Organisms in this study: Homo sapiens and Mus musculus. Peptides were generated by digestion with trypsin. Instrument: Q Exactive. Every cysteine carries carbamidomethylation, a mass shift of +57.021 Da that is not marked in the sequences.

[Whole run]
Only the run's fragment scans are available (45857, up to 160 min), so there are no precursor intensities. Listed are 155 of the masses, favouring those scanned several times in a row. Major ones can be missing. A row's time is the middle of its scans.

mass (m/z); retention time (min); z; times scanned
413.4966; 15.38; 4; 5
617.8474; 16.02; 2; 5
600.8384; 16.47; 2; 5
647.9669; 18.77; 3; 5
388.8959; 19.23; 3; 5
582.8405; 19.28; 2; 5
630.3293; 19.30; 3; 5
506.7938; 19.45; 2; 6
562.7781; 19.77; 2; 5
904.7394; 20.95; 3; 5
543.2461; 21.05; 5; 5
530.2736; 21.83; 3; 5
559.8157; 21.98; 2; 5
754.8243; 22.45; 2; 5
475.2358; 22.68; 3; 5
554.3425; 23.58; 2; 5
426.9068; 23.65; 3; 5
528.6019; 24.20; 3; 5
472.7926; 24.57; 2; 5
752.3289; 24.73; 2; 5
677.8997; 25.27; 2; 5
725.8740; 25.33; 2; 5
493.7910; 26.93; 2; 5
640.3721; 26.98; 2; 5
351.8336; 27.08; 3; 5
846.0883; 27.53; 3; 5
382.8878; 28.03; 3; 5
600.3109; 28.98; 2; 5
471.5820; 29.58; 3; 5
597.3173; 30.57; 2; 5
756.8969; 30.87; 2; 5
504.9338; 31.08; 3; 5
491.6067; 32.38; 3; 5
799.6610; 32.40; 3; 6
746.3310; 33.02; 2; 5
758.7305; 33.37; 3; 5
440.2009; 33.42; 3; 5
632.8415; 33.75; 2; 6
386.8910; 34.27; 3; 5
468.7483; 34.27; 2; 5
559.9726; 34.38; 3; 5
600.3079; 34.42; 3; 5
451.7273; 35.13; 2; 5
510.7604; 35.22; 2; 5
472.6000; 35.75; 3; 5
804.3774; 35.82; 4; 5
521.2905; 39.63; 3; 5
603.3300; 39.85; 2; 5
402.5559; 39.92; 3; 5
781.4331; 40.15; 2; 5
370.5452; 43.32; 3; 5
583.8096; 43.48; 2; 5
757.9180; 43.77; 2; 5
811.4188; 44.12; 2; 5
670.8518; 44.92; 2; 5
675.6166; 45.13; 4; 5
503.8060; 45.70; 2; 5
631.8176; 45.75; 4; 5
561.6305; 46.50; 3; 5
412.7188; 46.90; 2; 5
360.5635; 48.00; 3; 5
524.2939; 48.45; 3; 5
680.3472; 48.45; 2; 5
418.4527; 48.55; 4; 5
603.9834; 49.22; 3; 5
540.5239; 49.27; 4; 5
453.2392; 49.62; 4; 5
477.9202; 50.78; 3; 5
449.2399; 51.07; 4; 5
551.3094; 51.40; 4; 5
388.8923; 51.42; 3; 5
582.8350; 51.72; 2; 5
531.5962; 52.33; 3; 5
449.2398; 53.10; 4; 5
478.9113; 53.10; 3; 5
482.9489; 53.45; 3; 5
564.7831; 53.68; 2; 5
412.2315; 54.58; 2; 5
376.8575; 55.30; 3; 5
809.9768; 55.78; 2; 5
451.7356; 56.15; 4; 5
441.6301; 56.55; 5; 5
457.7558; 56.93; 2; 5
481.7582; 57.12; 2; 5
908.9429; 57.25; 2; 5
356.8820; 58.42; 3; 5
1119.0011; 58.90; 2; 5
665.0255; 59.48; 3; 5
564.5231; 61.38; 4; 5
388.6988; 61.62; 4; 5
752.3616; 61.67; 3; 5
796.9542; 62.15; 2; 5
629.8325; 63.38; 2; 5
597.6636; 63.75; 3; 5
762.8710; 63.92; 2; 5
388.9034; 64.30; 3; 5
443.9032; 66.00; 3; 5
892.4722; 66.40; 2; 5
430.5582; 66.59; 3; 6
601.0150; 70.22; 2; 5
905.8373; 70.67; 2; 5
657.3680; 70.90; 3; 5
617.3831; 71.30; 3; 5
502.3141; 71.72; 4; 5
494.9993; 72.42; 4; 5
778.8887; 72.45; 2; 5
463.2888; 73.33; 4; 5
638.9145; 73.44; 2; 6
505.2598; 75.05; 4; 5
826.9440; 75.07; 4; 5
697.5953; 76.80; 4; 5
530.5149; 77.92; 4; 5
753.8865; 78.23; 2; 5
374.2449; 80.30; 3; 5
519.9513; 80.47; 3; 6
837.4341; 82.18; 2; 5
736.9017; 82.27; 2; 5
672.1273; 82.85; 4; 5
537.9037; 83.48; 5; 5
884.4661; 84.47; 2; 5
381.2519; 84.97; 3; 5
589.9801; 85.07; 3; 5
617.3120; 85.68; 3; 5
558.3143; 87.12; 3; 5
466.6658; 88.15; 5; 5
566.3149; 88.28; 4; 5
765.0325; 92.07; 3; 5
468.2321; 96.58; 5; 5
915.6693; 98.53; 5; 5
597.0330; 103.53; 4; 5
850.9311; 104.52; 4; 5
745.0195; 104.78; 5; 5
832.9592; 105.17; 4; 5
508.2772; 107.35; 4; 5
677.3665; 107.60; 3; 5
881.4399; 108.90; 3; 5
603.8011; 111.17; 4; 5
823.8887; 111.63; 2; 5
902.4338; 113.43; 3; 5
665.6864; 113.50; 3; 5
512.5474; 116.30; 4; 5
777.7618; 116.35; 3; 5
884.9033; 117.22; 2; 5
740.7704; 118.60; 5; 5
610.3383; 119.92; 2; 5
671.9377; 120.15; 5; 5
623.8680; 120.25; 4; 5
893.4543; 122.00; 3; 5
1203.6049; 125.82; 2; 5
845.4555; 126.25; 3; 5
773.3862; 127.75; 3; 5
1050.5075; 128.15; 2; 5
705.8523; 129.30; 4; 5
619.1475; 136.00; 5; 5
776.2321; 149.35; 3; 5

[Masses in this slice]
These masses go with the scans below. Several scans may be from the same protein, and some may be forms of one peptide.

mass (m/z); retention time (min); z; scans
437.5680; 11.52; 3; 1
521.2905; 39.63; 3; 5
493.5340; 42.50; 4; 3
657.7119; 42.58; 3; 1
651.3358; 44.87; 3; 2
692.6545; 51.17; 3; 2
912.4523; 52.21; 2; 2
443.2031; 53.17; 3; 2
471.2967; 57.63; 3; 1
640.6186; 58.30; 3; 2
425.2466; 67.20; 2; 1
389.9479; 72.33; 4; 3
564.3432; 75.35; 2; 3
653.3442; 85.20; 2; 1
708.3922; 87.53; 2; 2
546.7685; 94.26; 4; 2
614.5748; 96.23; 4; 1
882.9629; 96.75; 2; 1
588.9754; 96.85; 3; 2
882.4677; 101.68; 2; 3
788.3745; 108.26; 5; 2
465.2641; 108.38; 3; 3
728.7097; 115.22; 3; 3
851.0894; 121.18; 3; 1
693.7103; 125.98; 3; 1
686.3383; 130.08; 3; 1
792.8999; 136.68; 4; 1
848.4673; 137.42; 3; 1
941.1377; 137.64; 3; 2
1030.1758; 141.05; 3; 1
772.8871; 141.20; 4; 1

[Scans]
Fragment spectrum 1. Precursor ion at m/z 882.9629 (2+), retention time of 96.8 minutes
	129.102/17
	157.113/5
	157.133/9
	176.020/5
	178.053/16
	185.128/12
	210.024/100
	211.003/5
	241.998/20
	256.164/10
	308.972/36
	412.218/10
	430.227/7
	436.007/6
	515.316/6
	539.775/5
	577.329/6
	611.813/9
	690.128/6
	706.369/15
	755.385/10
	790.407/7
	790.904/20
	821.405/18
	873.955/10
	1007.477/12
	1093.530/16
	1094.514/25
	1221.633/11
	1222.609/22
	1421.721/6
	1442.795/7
Likeliest peptide: AIASSLKSWN[+0.9840]ETLTSR - 99%
Protein: ATP synthase peripheral stalk subunit d, mitochondrial (ATP5PD, O75947)
Interpreted peaks:
1094.514  y9
1222.609  y10
790.904  y14^2
821.405  y7
706.369  y6
185.128  b2
1007.477  y8
755.385  y13^2
412.218  b5-18
873.955  precursor-18^2
256.164  b3
157.133  a2
611.813  y10^2
430.227  b5
577.329  y5

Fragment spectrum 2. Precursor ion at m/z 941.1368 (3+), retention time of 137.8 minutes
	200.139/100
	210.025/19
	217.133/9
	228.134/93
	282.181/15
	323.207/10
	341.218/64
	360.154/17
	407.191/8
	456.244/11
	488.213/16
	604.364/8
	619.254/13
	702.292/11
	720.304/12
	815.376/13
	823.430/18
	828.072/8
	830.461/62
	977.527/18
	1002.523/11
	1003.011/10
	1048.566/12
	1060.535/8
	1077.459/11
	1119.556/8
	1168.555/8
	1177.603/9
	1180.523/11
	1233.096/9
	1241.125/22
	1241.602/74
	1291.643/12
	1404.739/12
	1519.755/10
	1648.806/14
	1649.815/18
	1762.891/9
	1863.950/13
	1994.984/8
Likeliest peptide: NLIPFDQMTIEDLNEAFPETKLDK - 90%
Protein: ATP synthase peripheral stalk subunit d, mitochondrial (ATP5PD, O75947)
Interpreted peaks:
200.139  a2
228.134  b2
341.218  b3
830.461  y7
977.527  y8
1649.815  y14 13C
360.154  int PFD
488.213  int PFDQ
1648.806  y14
619.254  int PFDQM
1404.739  y12
1048.566  y9
720.304  int PFDQMT
1291.643  y11
456.244  int PETK
323.207  b3-18
1519.755  y13
1177.603  y10
604.364  y5

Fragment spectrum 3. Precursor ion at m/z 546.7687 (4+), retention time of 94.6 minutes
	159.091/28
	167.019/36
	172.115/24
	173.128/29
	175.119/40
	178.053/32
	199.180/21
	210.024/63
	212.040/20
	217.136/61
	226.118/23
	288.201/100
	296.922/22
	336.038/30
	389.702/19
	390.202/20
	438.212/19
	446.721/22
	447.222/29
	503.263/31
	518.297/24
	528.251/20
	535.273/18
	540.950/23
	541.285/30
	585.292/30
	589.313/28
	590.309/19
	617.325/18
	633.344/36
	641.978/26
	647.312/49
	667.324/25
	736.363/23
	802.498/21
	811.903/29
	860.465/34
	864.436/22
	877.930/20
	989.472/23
Likeliest peptide: MLWMDKEKEESMKETLR - 90%
Protein: Dehydrogenase/reductase SDR family member 4 (DHRS4, Q9BTZ2) (or a close relative)
Interpreted peaks:
288.201  y2
217.136  a2
647.312  y15^3
175.119  y1
503.263  y12^3
585.292  y14^3
811.903  y13^2
159.091  Imm-W
518.297  y4

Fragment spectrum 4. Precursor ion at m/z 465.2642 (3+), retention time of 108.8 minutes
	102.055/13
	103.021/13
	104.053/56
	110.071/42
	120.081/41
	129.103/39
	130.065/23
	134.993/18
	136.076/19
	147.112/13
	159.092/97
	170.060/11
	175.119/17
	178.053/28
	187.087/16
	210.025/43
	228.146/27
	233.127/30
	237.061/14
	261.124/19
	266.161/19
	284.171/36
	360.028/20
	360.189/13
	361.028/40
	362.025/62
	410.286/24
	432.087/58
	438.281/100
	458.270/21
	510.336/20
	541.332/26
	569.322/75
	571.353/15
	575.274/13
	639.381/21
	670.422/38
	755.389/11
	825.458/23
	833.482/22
Likeliest peptide: RAPLMWELIHK - 99%
Protein: 12S rRNA N(4)-cytidine methyltransferase METTL15 (METTL15, A6NJ78)
Interpreted peaks:
438.281  b4
159.092  Imm-W
569.322  b5
104.053  Imm-M
110.071  Imm-H
129.103  y1-18
284.171  y2
228.146  b2
410.286  a4
825.458  y6
639.381  y5
510.336  y4
266.161  y2-18
147.112  y1
102.055  Imm-E

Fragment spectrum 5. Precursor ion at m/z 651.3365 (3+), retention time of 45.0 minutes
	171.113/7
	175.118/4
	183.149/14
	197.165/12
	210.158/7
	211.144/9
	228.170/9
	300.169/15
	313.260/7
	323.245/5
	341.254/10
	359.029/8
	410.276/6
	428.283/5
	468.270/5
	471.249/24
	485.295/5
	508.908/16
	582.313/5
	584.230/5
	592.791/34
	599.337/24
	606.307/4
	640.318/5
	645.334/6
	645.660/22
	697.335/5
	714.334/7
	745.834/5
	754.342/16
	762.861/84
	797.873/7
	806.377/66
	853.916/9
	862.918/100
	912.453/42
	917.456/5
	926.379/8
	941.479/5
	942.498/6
Likeliest peptide: KVLSPQDQDVQDNPRGR - 99%
Protein: 12S rRNA N(4)-cytidine methyltransferase METTL15 (METTL15, A6NJ78)
Interpreted peaks:
862.918  y15^2
762.861  y13^2
806.377  y14^2
912.453  y16^2
592.791  y10^2
471.249  y8^2
599.337  y5
645.660  precursor-17^3
754.342  y13-17^2
300.169  y5^2
341.254  b3
853.916  y15-18^2
211.144  b2-17
228.170  b2
714.334  y12^2
313.260  a3
210.158  b2-18
410.276  b4-18
645.334  precursor-18^3
323.245  b3-18
584.230  int PQDQD
428.283  b4
485.295  y4
697.335  y6-17
582.313  y5-17
468.270  y4-17
175.118  y1

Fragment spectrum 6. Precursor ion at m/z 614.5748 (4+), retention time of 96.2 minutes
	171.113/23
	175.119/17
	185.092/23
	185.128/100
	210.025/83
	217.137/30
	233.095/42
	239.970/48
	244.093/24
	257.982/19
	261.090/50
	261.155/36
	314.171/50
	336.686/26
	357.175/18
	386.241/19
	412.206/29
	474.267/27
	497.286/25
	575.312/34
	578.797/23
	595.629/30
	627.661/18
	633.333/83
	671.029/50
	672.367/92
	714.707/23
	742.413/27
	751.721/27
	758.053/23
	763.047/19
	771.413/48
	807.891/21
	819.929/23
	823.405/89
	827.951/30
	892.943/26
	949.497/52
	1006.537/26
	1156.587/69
Likeliest peptide: AIEMLGGELGSKIPVHPNDHVNK - 90%
Protein: Fumarate hydratase, mitochondrial (FH, P07954)
Interpreted peaks:
185.128  b2
823.405  y7
633.333  y18^3
1156.587  y10
949.497  y18^2
314.171  b3
261.090  int EM
671.029  y19^3
771.413  y14^2
233.095  int EM-28
261.155  y2
827.951  y15^2
412.206  y7^2
497.286  y4
244.093  int GGE
714.707  y20^3
578.797  y10^2
171.113  int LG
386.241  int LGSK
357.175  int LGGE

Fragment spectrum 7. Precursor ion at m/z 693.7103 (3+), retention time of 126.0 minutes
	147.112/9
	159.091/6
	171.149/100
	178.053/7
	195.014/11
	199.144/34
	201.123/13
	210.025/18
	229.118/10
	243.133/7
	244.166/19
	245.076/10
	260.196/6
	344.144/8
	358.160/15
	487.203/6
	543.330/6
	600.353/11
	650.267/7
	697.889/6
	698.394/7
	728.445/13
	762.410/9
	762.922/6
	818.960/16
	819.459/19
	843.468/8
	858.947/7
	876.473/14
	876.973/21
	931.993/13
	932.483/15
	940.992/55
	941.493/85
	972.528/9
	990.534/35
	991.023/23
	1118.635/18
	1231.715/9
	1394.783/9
Likeliest peptide: VVEDIEYLKFDKGPWLK - 99%
Protein: NADH dehydrogenase [ubiquinone] 1 alpha subcomplex subunit 10, mitochondrial (NDUFA10, O95299)
Interpreted peaks:
171.149  a2
941.493  y15^2 13C
940.992  y15^2
990.534  y8
199.144  b2
876.973  y14^2 13C
819.459  y13^2 13C
1118.635  y9
818.960  y13^2
358.160  int EDI
932.483  y15-17^2
876.473  y14^2
201.123  int VE-28
931.993  y15-18^2
728.445  y6
600.353  y5
245.076  int ED
229.118  int VE
1231.715  y10
147.112  y1
972.528  y8-18
1394.783  y11
762.410  y12^2
843.468  y7
344.144  int VED
243.133  int IE
698.394  y11^2 13C
260.196  y2
697.889  y11^2
487.203  int EDIE
543.330  y4
159.091  Imm-W

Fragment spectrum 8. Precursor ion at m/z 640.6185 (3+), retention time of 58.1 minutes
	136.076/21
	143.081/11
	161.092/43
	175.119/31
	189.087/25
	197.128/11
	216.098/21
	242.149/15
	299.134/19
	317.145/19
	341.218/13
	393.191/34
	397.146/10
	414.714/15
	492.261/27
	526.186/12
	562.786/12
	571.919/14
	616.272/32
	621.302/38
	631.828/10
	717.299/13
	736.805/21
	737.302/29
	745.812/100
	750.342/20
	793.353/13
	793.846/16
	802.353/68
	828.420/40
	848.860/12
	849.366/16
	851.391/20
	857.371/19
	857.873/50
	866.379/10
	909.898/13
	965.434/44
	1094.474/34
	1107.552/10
Likeliest peptide: TSQLGSDHENTEEVSMR - 99%
Protein: 12S rRNA N(4)-cytidine methyltransferase METTL15 (METTL15, A6NJ78)
Interpreted peaks:
745.812  y13^2
802.353  y14^2
857.873  y15-17^2
965.434  y8
161.092  a2
621.302  y5
1094.474  y9
393.191  y3
616.272  y10^2
175.119  y1
737.302  y13-17^2
492.261  y4
189.087  b2
736.805  y13-18^2
216.098  int SQ
750.342  y6
851.391  y7
317.145  b3
299.134  b3-18
857.371  y15-18^2
793.846  y14-17^2
242.149  int QL
717.299  y12^2
909.898  y16^2
793.353  y14-18^2
397.146  int GSDH
866.379  y15^2

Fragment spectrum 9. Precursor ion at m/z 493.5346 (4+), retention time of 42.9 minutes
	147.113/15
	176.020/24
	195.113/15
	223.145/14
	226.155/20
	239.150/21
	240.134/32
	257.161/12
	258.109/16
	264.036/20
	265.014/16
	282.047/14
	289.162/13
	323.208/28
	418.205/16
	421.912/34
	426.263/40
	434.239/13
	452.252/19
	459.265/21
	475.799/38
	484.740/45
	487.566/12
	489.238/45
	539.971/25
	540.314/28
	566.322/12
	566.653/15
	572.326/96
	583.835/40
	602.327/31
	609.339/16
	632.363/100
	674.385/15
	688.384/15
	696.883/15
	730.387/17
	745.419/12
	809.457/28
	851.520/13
Likeliest peptide: KQPPKEPSEVPTPKRPR - 99%
Protein: High mobility group protein HMG-I/HMG-Y (Q3TVP0, Mus musculus)
Interpreted peaks:
632.363  y11^2
572.326  y15^3
426.263  y7^2
583.835  y10^2
475.799  y8^2
421.912  y11^3
240.134  b2-17
540.314  y9^2
323.208  int PPK
809.457  y14^2
539.971  y14^3
239.150  b2-18
226.155  int PK
452.252  int PPKE
696.883  y12^2
195.113  int PP
434.239  b4-17
851.520  y7
257.161  b2

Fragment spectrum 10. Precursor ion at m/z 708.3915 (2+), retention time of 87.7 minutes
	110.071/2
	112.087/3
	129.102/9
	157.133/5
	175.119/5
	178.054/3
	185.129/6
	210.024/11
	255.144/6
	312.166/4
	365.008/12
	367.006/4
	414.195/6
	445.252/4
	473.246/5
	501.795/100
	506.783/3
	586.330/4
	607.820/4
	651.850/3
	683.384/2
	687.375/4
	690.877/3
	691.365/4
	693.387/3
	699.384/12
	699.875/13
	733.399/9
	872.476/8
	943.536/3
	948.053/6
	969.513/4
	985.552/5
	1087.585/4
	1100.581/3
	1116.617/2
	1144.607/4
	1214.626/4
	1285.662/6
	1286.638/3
Likeliest peptide: IANDIRFLGSGPR - 99%
Protein: Fumarate hydratase, mitochondrial (FH, P07954)
Interpreted peaks:
501.795  y9^2
699.875  precursor-17^2
699.384  precursor-18^2
733.399  y7
872.476  y8-17
185.129  b2
414.195  b4
1285.662  y12-17
255.144  y2-17
175.119  y1
473.246  y5
157.133  a2
985.552  y9-17
445.252  y8^2
586.330  y6
1144.607  b11
607.820  y11-17^2
312.166  y3-17
1214.626  y11-17
1087.585  b10
651.850  y12^2
1100.581  y10-17
112.087  Imm-R-17
943.536  b8
1116.617  a11
683.384  b6

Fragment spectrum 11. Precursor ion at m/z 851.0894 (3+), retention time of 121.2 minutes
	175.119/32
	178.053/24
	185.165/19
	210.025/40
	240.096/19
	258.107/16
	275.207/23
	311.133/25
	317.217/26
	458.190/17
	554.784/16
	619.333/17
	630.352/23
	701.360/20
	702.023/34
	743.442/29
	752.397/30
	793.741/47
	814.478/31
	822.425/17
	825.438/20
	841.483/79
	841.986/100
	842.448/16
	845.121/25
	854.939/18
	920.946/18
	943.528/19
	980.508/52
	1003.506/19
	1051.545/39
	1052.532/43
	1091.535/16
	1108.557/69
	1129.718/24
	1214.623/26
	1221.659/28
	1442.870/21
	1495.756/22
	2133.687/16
Likeliest peptide: GDPHEMKITSAYLQDIENAYKK - 90%
Protein: NADH dehydrogenase [ubiquinone] 1 alpha subcomplex subunit 10, mitochondrial (NDUFA10, O95299)
Interpreted peaks:
1108.557  y9
980.508  y8
793.741  y20^3
752.397  y6
1221.659  y10
275.207  y2
822.425  y14^2
554.784  y9^2
1091.535  y9-17

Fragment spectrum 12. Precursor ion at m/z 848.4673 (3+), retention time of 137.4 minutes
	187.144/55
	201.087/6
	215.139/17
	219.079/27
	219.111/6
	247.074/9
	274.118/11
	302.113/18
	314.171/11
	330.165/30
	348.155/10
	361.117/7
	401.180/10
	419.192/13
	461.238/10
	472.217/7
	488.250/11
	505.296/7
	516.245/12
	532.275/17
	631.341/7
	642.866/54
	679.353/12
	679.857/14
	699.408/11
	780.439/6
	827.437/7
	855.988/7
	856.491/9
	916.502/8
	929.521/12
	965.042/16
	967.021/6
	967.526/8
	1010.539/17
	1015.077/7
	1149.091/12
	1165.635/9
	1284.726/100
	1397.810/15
Likeliest peptide: TIDWVAFAEIIPQNQKAIASSLK - 90%
Protein: ATP synthase peripheral stalk subunit d, mitochondrial (ATP5PD, O75947)
Interpreted peaks:
1284.726  y12
187.144  a2
642.866  y12^2
330.165  b3
302.113  int DW
215.139  b2
965.042  y18^2
1397.810  y13
419.192  int AFAE
929.521  y17^2
516.245  b4
699.408  y13^2
274.118  int DW-28
488.250  a4
314.171  int AEI
461.238  int FAEI
348.155  int FAE
401.180  int DWV
856.491  y16^2 13C
505.296  y5
472.217  int DWVA
855.988  y16^2
201.087  int AE
219.111  int AF

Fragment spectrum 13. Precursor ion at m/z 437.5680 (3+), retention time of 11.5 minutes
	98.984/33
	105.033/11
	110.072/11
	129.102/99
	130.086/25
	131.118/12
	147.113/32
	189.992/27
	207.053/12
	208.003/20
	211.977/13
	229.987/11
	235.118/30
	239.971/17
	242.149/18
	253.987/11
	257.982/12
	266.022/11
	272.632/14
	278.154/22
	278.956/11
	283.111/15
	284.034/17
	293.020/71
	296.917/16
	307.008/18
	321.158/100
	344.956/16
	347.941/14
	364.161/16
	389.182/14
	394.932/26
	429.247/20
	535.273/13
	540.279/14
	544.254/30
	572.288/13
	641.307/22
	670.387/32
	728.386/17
Likeliest peptide: IQKKGDPHEMK - 99%
Protein: NADH dehydrogenase [ubiquinone] 1 alpha subcomplex subunit 10, mitochondrial (NDUFA10, O95299)
Interpreted peaks:
321.158  y5^2
129.102  y1-18
670.387  b6
147.113  y1
544.254  y4
130.086  y1-17
641.307  y5
278.154  y2
429.247  int KKGD
242.149  b2
364.161  int PHE
272.632  y4^2
389.182  y3-18
535.273  y9^2
110.072  Imm-H

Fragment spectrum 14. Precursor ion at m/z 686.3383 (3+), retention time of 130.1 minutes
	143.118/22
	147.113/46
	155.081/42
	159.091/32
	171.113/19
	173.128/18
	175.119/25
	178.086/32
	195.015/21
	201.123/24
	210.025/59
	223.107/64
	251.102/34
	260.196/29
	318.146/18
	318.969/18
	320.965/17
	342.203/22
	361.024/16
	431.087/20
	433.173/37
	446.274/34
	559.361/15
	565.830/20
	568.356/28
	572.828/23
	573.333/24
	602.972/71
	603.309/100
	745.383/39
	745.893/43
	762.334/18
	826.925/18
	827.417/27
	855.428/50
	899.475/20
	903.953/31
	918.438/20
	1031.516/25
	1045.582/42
Likeliest peptide: YSPGYN[+0.9840]TEVGDKWIWLK - 95%
Protein: NADH dehydrogenase [ubiquinone] 1 alpha subcomplex subunit 10, mitochondrial (NDUFA10, O95299)
Interpreted peaks:
603.309  y15^3 13C
602.972  y15^3
223.107  a2
855.428  y14^2
147.113  y1
1045.582  y8
745.383  y12^2
433.173  int PGYN[+0.9840]
446.274  y3
251.102  b2
159.091  Imm-W
903.953  y15^2
260.196  y2
573.333  y9^2 13C
572.828  y9^2
826.925  y13^2
318.146  int PGY
559.361  y4

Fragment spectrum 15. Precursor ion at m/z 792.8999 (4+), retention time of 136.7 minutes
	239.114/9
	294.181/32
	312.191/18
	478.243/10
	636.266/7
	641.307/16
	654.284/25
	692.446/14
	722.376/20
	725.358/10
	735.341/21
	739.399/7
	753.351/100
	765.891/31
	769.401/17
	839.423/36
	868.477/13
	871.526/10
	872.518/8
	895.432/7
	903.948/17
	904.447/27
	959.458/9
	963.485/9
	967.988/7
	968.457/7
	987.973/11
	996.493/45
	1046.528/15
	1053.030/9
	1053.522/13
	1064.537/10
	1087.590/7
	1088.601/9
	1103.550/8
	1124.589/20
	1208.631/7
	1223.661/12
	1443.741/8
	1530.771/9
Likeliest peptide: THTQDAVPLTLGQEFSGYVQQVKYAMTR - 99%
Protein: Fumarate hydratase, mitochondrial (FH, P07954)
Interpreted peaks:
753.351  b7
996.493  y17^2
839.423  y14^2
294.181  int PLT-18
765.891  y13^2
904.447  y15^2 13C
654.284  b6
735.341  b7-18
1124.589  y9
722.376  y12^2
312.191  int PLT
903.948  y15^2
769.401  y6
641.307  y5
1046.528  b10-18
1053.522  y18^2 13C
868.477  y7
1223.661  y10
987.973  y17-17^2
725.358  a7
1064.537  b10
478.243  y4
1053.030  y18^2
963.485  b9
959.458  y16-17^2
239.114  b2
1530.771  y13
1443.741  y12
1103.550  y19^2
636.266  b6-18
895.432  y15-17^2
1208.631  y21^2

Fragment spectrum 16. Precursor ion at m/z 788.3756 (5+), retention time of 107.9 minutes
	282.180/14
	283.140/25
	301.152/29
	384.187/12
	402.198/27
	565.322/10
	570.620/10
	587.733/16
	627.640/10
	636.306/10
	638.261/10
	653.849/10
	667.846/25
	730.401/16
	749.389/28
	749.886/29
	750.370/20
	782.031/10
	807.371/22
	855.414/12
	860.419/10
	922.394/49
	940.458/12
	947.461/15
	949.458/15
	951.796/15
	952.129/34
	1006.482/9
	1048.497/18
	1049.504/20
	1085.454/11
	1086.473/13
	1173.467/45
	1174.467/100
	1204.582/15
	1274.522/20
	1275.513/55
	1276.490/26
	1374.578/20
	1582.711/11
Likeliest peptide: LGFKHFPEAGIHYPDSTTGDGKPLATDYN[+0.9840]GNCSLEK - 85%
Protein: NADH dehydrogenase [ubiquinone] 1 alpha subcomplex subunit 10, mitochondrial (NDUFA10, O95299)
Interpreted peaks:
922.394  y8
952.129  b27^3 13C
749.886  b13^2 13C
301.152  int DGK
749.389  b13^2
667.846  b12^2
807.371  y7
730.401  b6
951.796  b27^3
949.458  b17^2
282.180  int PLA
855.414  b15^2
940.458  b17-18^2
1085.454  y9
1582.711  y14
636.306  y5
565.322  b5-18
570.620  b15^3

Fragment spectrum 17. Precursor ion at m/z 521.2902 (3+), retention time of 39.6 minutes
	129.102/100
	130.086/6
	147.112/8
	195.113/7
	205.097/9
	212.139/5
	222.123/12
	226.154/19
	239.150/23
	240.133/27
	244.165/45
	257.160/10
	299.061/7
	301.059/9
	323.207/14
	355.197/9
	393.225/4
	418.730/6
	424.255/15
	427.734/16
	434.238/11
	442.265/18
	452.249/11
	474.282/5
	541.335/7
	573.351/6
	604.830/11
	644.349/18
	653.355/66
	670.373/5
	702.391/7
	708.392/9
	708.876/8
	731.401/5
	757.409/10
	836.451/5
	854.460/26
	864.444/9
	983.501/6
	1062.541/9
Relative to scan 9, this peptide measures about 409.26 Da lighter. Recurring here: that scan's b2. Moved by the same mass, divided by the ion's charge: scan 9's y7 to 442.265 (y4 here), y11^2 to 427.734 (y8^2 here), y14^2 to 604.830 (y11^2 here).
Likeliest peptide: KQPPKEPSEVPTPK - 99%
Protein: High mobility group protein HMG-I/HMG-Y (Q3TVP0, Mus musculus)
Interpreted peaks:
129.102  y1-18
653.355  y12^2
244.165  y2
240.133  b2-17
854.460  y8
239.150  b2-18
226.154  y2-18
442.265  y4
644.349  y12-18^2
427.734  y8^2
424.255  y4-18
323.207  int PPK
452.249  int PPKE
604.830  y11^2
434.238  b4-17
757.409  y7
257.160  b2
355.197  int PKE
147.112  y1
708.876  y13-17^2
195.113  int PP
541.335  y5
130.086  y1-17
418.730  y8-18^2
983.501  y9
836.451  y8-18
670.373  y6

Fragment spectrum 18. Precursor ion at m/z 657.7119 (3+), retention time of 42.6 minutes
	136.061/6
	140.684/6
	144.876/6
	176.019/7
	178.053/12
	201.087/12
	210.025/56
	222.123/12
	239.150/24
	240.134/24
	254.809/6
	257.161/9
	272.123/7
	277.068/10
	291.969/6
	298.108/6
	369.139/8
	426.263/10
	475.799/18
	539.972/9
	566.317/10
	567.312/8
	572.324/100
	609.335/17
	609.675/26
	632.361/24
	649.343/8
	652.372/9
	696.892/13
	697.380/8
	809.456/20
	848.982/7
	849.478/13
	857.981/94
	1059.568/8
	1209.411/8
Same neutral mass as scan 9, at another charge and at about the same time. The peaks in common include that scan's b2, y7^2, y8^2, y11^2, y12^2, y14^2, y14^3 and y15^3.
Likeliest peptide: KQPPKEPSEVPTPKRPR - 90%
Protein: High mobility group protein HMG-I/HMG-Y (Q3TVP0, Mus musculus)
Interpreted peaks:
572.324  y15^3
857.981  y15^2
239.150  b2-18
240.134  b2-17
632.361  y11^2
809.456  y14^2
475.799  y8^2
609.335  b11^2
849.478  y15-17^2
696.892  y12^2
426.263  y7^2
539.972  y14^3
257.161  b2
848.982  y15-18^2

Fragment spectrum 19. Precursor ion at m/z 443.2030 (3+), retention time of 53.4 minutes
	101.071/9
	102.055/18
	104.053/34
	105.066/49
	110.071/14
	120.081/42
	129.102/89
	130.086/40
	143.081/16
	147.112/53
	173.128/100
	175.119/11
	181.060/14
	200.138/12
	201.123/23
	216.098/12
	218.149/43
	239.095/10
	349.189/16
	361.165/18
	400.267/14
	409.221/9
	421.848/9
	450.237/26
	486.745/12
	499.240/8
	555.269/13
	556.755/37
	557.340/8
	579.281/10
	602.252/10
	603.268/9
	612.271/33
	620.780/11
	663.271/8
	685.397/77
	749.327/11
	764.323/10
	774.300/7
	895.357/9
Likeliest peptide: SQDRDFETMAK - 99%
Protein: 12S rRNA N(4)-cytidine methyltransferase METTL15 (METTL15, A6NJ78) (or a close relative)
Interpreted peaks:
129.102  y1-18
147.112  y1
218.149  y2
120.081  Imm-F
130.086  y1-17
556.755  y9^2
104.053  Imm-M
612.271  y10-17^2
450.237  y4
201.123  y2-17
102.055  Imm-E
349.189  y3
216.098  b2
200.138  y2-18
749.327  b6
620.780  y10^2
579.281  y5
602.252  b5
101.071  Imm-Q
499.240  y8^2

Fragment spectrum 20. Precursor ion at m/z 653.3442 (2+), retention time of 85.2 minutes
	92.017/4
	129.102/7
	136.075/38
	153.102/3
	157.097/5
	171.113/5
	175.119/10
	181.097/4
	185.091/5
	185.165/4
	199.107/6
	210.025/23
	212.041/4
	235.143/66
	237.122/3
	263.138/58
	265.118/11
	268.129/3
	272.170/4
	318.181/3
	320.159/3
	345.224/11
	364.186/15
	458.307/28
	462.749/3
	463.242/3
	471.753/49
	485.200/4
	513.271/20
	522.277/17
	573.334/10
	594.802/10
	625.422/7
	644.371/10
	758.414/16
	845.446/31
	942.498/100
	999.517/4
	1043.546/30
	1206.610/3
Likeliest peptide: VYTPSNADIGLR - 99%
Protein: 2',5'-phosphodiesterase 12 (PDE12, Q6L8Q7)
Interpreted peaks:
942.498  y9
235.143  a2
263.138  b2
471.753  y9^2
136.075  Imm-Y
845.446  y8
1043.546  y10
458.307  y4
513.271  y10-18^2
522.277  y10^2
758.414  y7
364.186  b3
265.118  int YT
345.224  y3
573.334  y5
175.119  y1
644.371  y6
594.802  y11-18^2
199.107  int TP
171.113  int IG
185.091  int PS
157.097  int PS-28
485.200  int PSNAD
181.097  int TP-18
1206.610  y11
237.122  int YT-28
463.242  y9-17^2
462.749  y9-18^2

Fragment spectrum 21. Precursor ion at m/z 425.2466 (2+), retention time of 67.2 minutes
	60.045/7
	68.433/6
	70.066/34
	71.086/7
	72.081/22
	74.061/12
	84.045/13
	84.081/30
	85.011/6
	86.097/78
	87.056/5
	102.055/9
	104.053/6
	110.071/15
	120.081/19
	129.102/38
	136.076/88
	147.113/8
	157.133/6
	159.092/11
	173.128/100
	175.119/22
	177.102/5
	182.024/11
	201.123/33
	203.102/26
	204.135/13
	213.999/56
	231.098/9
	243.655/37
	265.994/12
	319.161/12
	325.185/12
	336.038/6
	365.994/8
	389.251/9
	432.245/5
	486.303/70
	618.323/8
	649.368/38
Likeliest peptide: SIYPITR - 90%
Protein: 12S rRNA N(4)-cytidine methyltransferase METTL15 (METTL15, A6NJ78)
Interpreted peaks:
173.128  a2
136.076  Imm-Y
86.097  Imm-L/I
486.303  y4
649.368  y5
243.655  y4^2
70.066  Imm-P
201.123  b2
175.119  y1
74.061  Imm-T
325.185  y5^2
389.251  y3
60.045  a1

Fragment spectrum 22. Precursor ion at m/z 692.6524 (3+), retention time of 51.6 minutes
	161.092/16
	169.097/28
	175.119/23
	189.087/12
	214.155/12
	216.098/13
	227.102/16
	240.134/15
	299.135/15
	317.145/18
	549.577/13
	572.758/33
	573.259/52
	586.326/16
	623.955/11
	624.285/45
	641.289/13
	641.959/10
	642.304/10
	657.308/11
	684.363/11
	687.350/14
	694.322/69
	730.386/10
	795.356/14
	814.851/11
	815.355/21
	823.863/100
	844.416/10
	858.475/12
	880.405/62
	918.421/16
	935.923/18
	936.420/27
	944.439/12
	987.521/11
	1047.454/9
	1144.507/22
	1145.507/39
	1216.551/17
Relative to scan 8, this peptide measures about 156.10 Da heavier. Shared peaks include scan 8's b2, b3 and y1. Shifted by that mass, divided by the ion's charge: that scan's y10^2 to 694.322 (y11^2 here), y12^2 to 795.356 (y13^2 here), y13^2 to 823.863 (y14^2 here), y14^2 to 880.405 (y15^2 here), y15^2 to 944.439 (y16^2 here).
Likeliest peptide: TSQLGSDHENTEEVSMRR - 90%
Protein: 12S rRNA N(4)-cytidine methyltransferase METTL15 (METTL15, A6NJ78)
Interpreted peaks:
823.863  y14^2
694.322  y11^2
880.405  y15^2
936.420  y16-17^2 13C
175.119  y1
815.355  y14-17^2
935.923  y16-17^2
317.145  b3
161.092  a2
299.135  b3-18
795.356  y13^2
216.098  int SQ
189.087  b2
944.439  y16^2
814.851  y14-18^2
Probably co-isolated: APAPEAEDEEVAR (2+, m/z 692.32): b2 169.097, b3 240.134, y8 918.421, y9 1047.454, y10 1144.507

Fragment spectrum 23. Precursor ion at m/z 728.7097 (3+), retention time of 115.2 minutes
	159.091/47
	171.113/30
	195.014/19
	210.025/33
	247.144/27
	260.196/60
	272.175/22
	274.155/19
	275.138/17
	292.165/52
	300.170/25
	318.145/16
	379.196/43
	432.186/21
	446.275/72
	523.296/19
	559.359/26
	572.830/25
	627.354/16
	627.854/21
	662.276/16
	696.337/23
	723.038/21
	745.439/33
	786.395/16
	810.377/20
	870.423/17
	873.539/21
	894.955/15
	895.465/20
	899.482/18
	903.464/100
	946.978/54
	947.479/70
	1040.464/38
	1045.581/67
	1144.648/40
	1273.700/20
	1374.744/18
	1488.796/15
Against scan 14, the neutral mass is about 127.11 Da heavier. Shared peaks include that scan's y2, y3, y4, y8 and y9^2.
Likeliest peptide: KYSPGYNTEVGDKWIWLK - 99%
Protein: NADH dehydrogenase [ubiquinone] 1 alpha subcomplex subunit 10, mitochondrial (NDUFA10, O95299)
Interpreted peaks:
903.464  y15^2
446.275  y3
947.479  y16^2 13C
1045.581  y8
260.196  y2
946.978  y16^2
292.165  b2
159.091  Imm-W
379.196  b3
1144.648  y9
1040.464  b9
745.439  y5
559.359  y4
300.170  int WI
572.830  y9^2
696.337  b6
272.175  int WI-28
723.038  precursor-17^3
432.186  int PGYN
873.539  y6
810.377  b7
1273.700  y10
274.155  b2-18
523.296  y8^2
1374.744  y11
275.138  b2-17
662.276  int PGYNTE
318.145  int PGY
1488.796  y12
894.955  y15-17^2

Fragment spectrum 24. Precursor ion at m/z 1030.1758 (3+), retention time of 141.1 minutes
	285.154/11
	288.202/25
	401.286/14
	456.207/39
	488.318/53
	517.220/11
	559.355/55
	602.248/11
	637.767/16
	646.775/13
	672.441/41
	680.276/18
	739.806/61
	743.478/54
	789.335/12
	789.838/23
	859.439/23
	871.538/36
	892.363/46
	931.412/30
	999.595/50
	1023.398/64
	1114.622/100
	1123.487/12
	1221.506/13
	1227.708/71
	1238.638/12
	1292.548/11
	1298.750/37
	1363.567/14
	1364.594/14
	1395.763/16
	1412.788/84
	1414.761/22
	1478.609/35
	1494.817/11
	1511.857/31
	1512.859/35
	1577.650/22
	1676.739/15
Likeliest peptide: MDGGRYPDMPTAADVVNALDQQALASILR - 99%
Protein: 12S rRNA N(4)-cytidine methyltransferase METTL15 (METTL15, A6NJ78)
Interpreted peaks:
1114.622  y10
1412.788  y13
1227.708  y11
1023.398  b9
739.806  b14^2
559.355  y5
743.478  y7
488.318  y4
999.595  y9
892.363  b8
672.441  y6
456.207  int PTAAD
1298.750  y12
871.538  y8
1512.859  y14 13C
1478.609  b14
1511.857  y14
931.412  b18^2
288.202  y2
789.838  b15^2 13C
680.276  b6
637.767  b12-18^2
1395.763  y13-17
1676.739  b16
401.286  y3
1363.567  b13
646.775  b12^2
1221.506  b11
789.335  b15^2
602.248  b11-18^2
285.154  int VNA
517.220  b5
1494.817  y14-17
1292.548  b12

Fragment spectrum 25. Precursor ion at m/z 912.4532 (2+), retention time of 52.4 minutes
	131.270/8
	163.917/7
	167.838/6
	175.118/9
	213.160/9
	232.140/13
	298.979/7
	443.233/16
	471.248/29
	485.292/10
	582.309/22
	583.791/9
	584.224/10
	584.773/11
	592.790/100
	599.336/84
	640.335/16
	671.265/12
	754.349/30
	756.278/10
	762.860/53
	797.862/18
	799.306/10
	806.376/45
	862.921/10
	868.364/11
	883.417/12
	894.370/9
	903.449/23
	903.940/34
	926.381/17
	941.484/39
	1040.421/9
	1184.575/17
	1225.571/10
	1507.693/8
Relative to scan 5, the neutral mass is about 128.10 Da lighter. Shared peaks include scan 5's y1, y4, y5, y8^2, y10^2, y13^2, y14^2 and y15^2. Moved by the same mass: scan 5's b3 to 213.160 (b2 here).
Likeliest peptide: VLSPQDQDVQDNPRGR - 99%
Protein: 12S rRNA N(4)-cytidine methyltransferase METTL15 (METTL15, A6NJ78)
Interpreted peaks:
592.790  y10^2
599.336  y5
762.860  y13^2
806.376  y14^2
941.484  y8
903.940  precursor-17^2
754.349  y13-17^2
471.248  y8^2
903.449  precursor-18^2
582.309  y5-17
797.862  y14-17^2
1184.575  y10
640.335  b6
232.140  y2
883.417  b8
485.292  y4
1225.571  b11
862.921  y15^2
213.160  b2
175.118  y1
583.791  y10-18^2
1507.693  y13-17

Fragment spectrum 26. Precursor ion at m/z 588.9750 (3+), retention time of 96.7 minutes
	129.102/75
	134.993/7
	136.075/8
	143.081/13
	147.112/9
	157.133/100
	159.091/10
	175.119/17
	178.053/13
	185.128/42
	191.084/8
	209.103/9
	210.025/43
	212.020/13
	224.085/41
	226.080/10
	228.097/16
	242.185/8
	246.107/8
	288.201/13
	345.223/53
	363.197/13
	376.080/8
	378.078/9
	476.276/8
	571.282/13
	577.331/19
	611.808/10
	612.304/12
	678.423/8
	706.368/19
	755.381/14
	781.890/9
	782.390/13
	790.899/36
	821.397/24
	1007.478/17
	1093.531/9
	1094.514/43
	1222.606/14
Same neutral mass as scan 1, in a different charge state and at about the same time. The peaks in common include that scan's y6, y7, y8, y9, y10, y10^2, y13^2 and y14^2.
Likeliest peptide: AIASSLKSWN[+0.9840]ETLTSR - 99%
Protein: ATP synthase peripheral stalk subunit d, mitochondrial (ATP5PD, O75947)
Interpreted peaks:
157.133  a2
1094.514  y9
185.128  b2
790.899  y14^2
821.397  y7
577.331  y5
706.368  y6
1007.478  y8
175.119  y1
228.097  int ASS-18
755.381  y13^2
1222.606  y10
363.197  y3
782.390  y14-17^2
612.304  y10^2 13C
159.091  Imm-W
611.808  y10^2
781.890  y14-18^2
246.107  int ASS
242.185  int LK

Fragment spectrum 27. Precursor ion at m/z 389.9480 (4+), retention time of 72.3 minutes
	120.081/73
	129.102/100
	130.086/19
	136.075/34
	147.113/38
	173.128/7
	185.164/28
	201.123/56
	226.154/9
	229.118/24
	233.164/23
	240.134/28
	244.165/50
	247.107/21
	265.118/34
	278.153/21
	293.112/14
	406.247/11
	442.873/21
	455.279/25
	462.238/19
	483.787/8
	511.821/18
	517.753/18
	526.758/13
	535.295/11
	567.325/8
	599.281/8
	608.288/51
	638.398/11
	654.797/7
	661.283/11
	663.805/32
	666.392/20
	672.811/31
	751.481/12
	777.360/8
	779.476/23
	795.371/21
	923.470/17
Likeliest peptide: IVEYEKEMEKMK - 99%
Protein: ATP synthase peripheral stalk subunit d, mitochondrial (ATP5PD, O75947)
Interpreted peaks:
129.102  y1-18
608.288  y9^2
147.113  y1
136.075  Imm-Y
663.805  y10-18^2
672.811  y10^2
185.164  a2
795.371  y6
278.153  y2
130.086  y1-17
462.238  y7^2
517.753  y8-18^2
923.470  y7
526.758  y8^2
406.247  y3
535.295  y4
777.360  y6-18
599.281  y9-18^2

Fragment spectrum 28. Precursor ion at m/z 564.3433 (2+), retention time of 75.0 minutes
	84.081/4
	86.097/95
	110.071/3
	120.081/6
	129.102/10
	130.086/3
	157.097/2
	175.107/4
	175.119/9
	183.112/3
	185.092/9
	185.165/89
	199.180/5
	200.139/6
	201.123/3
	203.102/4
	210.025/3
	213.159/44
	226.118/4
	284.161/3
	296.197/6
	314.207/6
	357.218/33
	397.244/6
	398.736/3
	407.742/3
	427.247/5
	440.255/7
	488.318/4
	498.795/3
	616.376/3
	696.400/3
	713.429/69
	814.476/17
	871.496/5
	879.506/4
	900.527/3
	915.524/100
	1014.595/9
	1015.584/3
Likeliest peptide: IVTTPQTVLR - 99%
Protein: Large ribosomal subunit protein bL21m (MRPL21, Q7Z2W9)
Interpreted peaks:
915.524  y8
86.097  Imm-L/I
185.165  a2
713.429  y6
213.159  b2
357.218  y6^2
814.476  y7
1014.595  y9
175.119  y1
185.092  int TT-18
296.197  b3-18
397.244  b4-18
314.207  b3
203.102  int TT
488.318  y4
175.107  int TT-28
226.118  int PQ
183.112  int VT-18
616.376  y5
398.736  y7-18^2
201.123  int VT
498.795  y9-18^2
696.400  y6-17
407.742  y7^2

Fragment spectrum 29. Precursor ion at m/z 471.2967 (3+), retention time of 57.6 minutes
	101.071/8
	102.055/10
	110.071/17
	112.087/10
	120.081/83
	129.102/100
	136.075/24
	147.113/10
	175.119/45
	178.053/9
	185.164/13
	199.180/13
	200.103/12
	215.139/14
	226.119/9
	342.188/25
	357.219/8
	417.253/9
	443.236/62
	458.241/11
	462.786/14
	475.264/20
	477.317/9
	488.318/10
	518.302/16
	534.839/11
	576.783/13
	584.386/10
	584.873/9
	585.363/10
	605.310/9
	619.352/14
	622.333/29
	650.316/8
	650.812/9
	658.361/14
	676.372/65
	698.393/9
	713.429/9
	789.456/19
Against scan 28, the neutral mass is about 284.20 Da heavier. The peaks in common include that scan's y1, y4, y6 and y6^2.
Likeliest peptide: KRIVTTPQTVLR - 90%
Protein: Large ribosomal subunit protein bL21m (MRPL21, Q7Z2W9)
Interpreted peaks:
175.119  y1
462.786  b8^2
112.087  Imm-R-17
488.318  y4
713.429  y6
101.071  Imm-Q
357.219  y6^2
Probably co-isolated: KAQFFLGTTNKR (3+, m/z 470.93): y3 417.253, b4 475.264, y4 518.302, y5 619.352, b5 622.333, y6 676.372, y7 789.456

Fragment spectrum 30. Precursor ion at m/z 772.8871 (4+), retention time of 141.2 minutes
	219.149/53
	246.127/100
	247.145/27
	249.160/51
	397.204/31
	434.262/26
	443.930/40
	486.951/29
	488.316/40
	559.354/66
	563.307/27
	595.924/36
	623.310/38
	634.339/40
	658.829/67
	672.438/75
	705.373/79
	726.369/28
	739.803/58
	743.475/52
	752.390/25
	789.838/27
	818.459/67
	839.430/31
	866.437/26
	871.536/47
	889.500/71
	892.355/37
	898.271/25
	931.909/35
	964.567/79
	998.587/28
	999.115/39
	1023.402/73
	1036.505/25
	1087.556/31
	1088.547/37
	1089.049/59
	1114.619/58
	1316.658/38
The same neutral mass as scan 24, in a different charge state and at about the same time. Shared peaks include scan 24's b9, b14^2, y4, y5, y6, y7, y8 and y10.
Likeliest peptide: MDGGRYPDMPTAADVVNALDQQALASILR - 90%
Protein: 12S rRNA N(4)-cytidine methyltransferase METTL15 (METTL15, A6NJ78)
Interpreted peaks:
672.438  y6
1023.402  b9
559.354  y5
739.803  b14^2
1114.619  y10
743.475  y7
871.536  y8
488.316  y4
892.355  b8
Probably co-isolated: VFPDKEVMLDAALALAAEISSK (3+, m/z 773.42): b2 247.145, y4 434.262, y6 634.339, y7 705.373, y8 818.459, y9 889.500, b12 1316.658

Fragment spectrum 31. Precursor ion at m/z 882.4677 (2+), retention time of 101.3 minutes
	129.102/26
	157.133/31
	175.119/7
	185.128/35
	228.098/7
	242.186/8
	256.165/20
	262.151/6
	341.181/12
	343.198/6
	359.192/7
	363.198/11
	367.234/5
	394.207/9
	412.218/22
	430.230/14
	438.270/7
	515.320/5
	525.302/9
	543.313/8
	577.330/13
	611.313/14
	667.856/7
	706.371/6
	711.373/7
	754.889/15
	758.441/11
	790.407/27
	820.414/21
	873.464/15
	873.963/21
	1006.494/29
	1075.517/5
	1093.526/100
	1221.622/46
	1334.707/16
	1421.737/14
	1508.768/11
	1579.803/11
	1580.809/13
Against scan 26, the neutral mass is about 0.98 Da lighter. The peaks in common include scan 26's b2, y1, y3, y5 and y6. Shifted by that mass, divided by the ion's charge: that scan's y7 to 820.414, y8 to 1006.494, y9 to 1093.526, y10 to 1221.622, y10^2 to 611.313.
Likeliest peptide: AIASSLKSWNETLTSR - 99%
Protein: ATP synthase peripheral stalk subunit d, mitochondrial (ATP5PD, O75947)
Interpreted peaks:
1093.526  y9
1221.622  y10
185.128  b2
157.133  a2
1006.494  y8
790.407  y14^2
412.218  b5-18
820.414  y7
873.963  precursor-18^2 13C
256.165  b3
1334.707  y11
873.464  precursor-18^2
754.889  y13^2
1421.737  y12
611.313  y10^2
430.230  b5
577.330  y5
1580.809  y14 13C
758.441  b8
1508.768  y13
363.198  y3
1579.803  y14
525.302  b6-18
543.313  b6
242.186  int LK
711.373  y12^2
175.119  y1
667.856  y11^2
359.192  int IASS
343.198  b4
262.151  y2
706.371  y6
515.320  a6
1075.517  y9-18

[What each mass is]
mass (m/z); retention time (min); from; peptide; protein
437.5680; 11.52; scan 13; IQKKGDPHEMK; NDUFA10
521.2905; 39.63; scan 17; KQPPKEPSEVPTPK; High mobility group protein HMG-I/HMG-Y (Q3TVP0)
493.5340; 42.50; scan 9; KQPPKEPSEVPTPKRPR; High mobility group protein HMG-I/HMG-Y (Q3TVP0)
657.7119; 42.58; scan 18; KQPPKEPSEVPTPKRPR; High mobility group protein HMG-I/HMG-Y (Q3TVP0)
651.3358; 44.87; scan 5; KVLSPQDQDVQDNPRGR; METTL15
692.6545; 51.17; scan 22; TSQLGSDHENTEEVSMRR; METTL15
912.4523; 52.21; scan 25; VLSPQDQDVQDNPRGR; METTL15
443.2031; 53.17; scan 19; SQDRDFETMAK; METTL15 (or a close relative)
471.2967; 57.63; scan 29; KRIVTTPQTVLR; MRPL21
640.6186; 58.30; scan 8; TSQLGSDHENTEEVSMR; METTL15
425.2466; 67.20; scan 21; SIYPITR; METTL15
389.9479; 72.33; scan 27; IVEYEKEMEKMK; ATP5PD
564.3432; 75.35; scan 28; IVTTPQTVLR; MRPL21
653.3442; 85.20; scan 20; VYTPSNADIGLR; PDE12
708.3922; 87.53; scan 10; IANDIRFLGSGPR; FH
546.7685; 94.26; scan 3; MLWMDKEKEESMKETLR; DHRS4 (or a close relative)
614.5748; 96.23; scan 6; AIEMLGGELGSKIPVHPNDHVNK; FH
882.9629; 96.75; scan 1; AIASSLKSWN[+0.9840]ETLTSR; ATP5PD
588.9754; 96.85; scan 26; AIASSLKSWN[+0.9840]ETLTSR; ATP5PD
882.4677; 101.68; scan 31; AIASSLKSWNETLTSR; ATP5PD
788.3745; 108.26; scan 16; LGFKHFPEAGIHYPDSTTGDGKPLATDYN[+0.9840]GNCSLEK; NDUFA10
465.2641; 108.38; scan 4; RAPLMWELIHK; METTL15
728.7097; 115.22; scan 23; KYSPGYNTEVGDKWIWLK; NDUFA10
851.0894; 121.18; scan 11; GDPHEMKITSAYLQDIENAYKK; NDUFA10
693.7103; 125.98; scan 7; VVEDIEYLKFDKGPWLK; NDUFA10
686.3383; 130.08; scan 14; YSPGYN[+0.9840]TEVGDKWIWLK; NDUFA10
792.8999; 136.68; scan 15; THTQDAVPLTLGQEFSGYVQQVKYAMTR; FH
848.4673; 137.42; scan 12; TIDWVAFAEIIPQNQKAIASSLK; ATP5PD
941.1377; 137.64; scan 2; NLIPFDQMTIEDLNEAFPETKLDK; ATP5PD
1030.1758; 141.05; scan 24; MDGGRYPDMPTAADVVNALDQQALASILR; METTL15
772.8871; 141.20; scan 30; MDGGRYPDMPTAADVVNALDQQALASILR; METTL15

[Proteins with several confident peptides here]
- Scans 1, 2, 12, 26, 27 and 31: 4 peptides of ATP synthase peripheral stalk subunit d, mitochondrial (ATP5PD, O75947). These scans cover residues 10-41 and 112-147 of its 161 residues.
- Scans 4, 5, 8, 19, 21, 22, 24, 25 and 30: 8 peptides of 12S rRNA N(4)-cytidine methyltransferase METTL15 (METTL15, A6NJ78). These scans cover residues 60-70, 196-224, 244-250 and 353-397 of its 407 residues. 1 of the peptides could also come from a close relative.
- Scans 6, 10 and 15: 3 peptides of Fumarate hydratase, mitochondrial (FH, P07954). These scans cover residues 161-183, 234-261 and 338-350 of its 510 residues.
- Scans 7, 11, 13, 14, 16 and 23: 6 peptides of NADH dehydrogenase [ubiquinone] 1 alpha subcomplex subunit 10, mitochondrial (NDUFA10, O95299). These scans cover residues 81-116, 218-243, 269-285 and 338-355 of its 355 residues.
- Scans 9, 17 and 18: 2 peptides of High mobility group protein HMG-I/HMG-Y (Q3TVP0, Mus musculus). These scans cover residues 31-47 of its 96 residues.
- Scans 28 and 29: 2 peptides of Large ribosomal subunit protein bL21m (MRPL21, Q7Z2W9). These scans cover residues 183-194 of its 205 residues.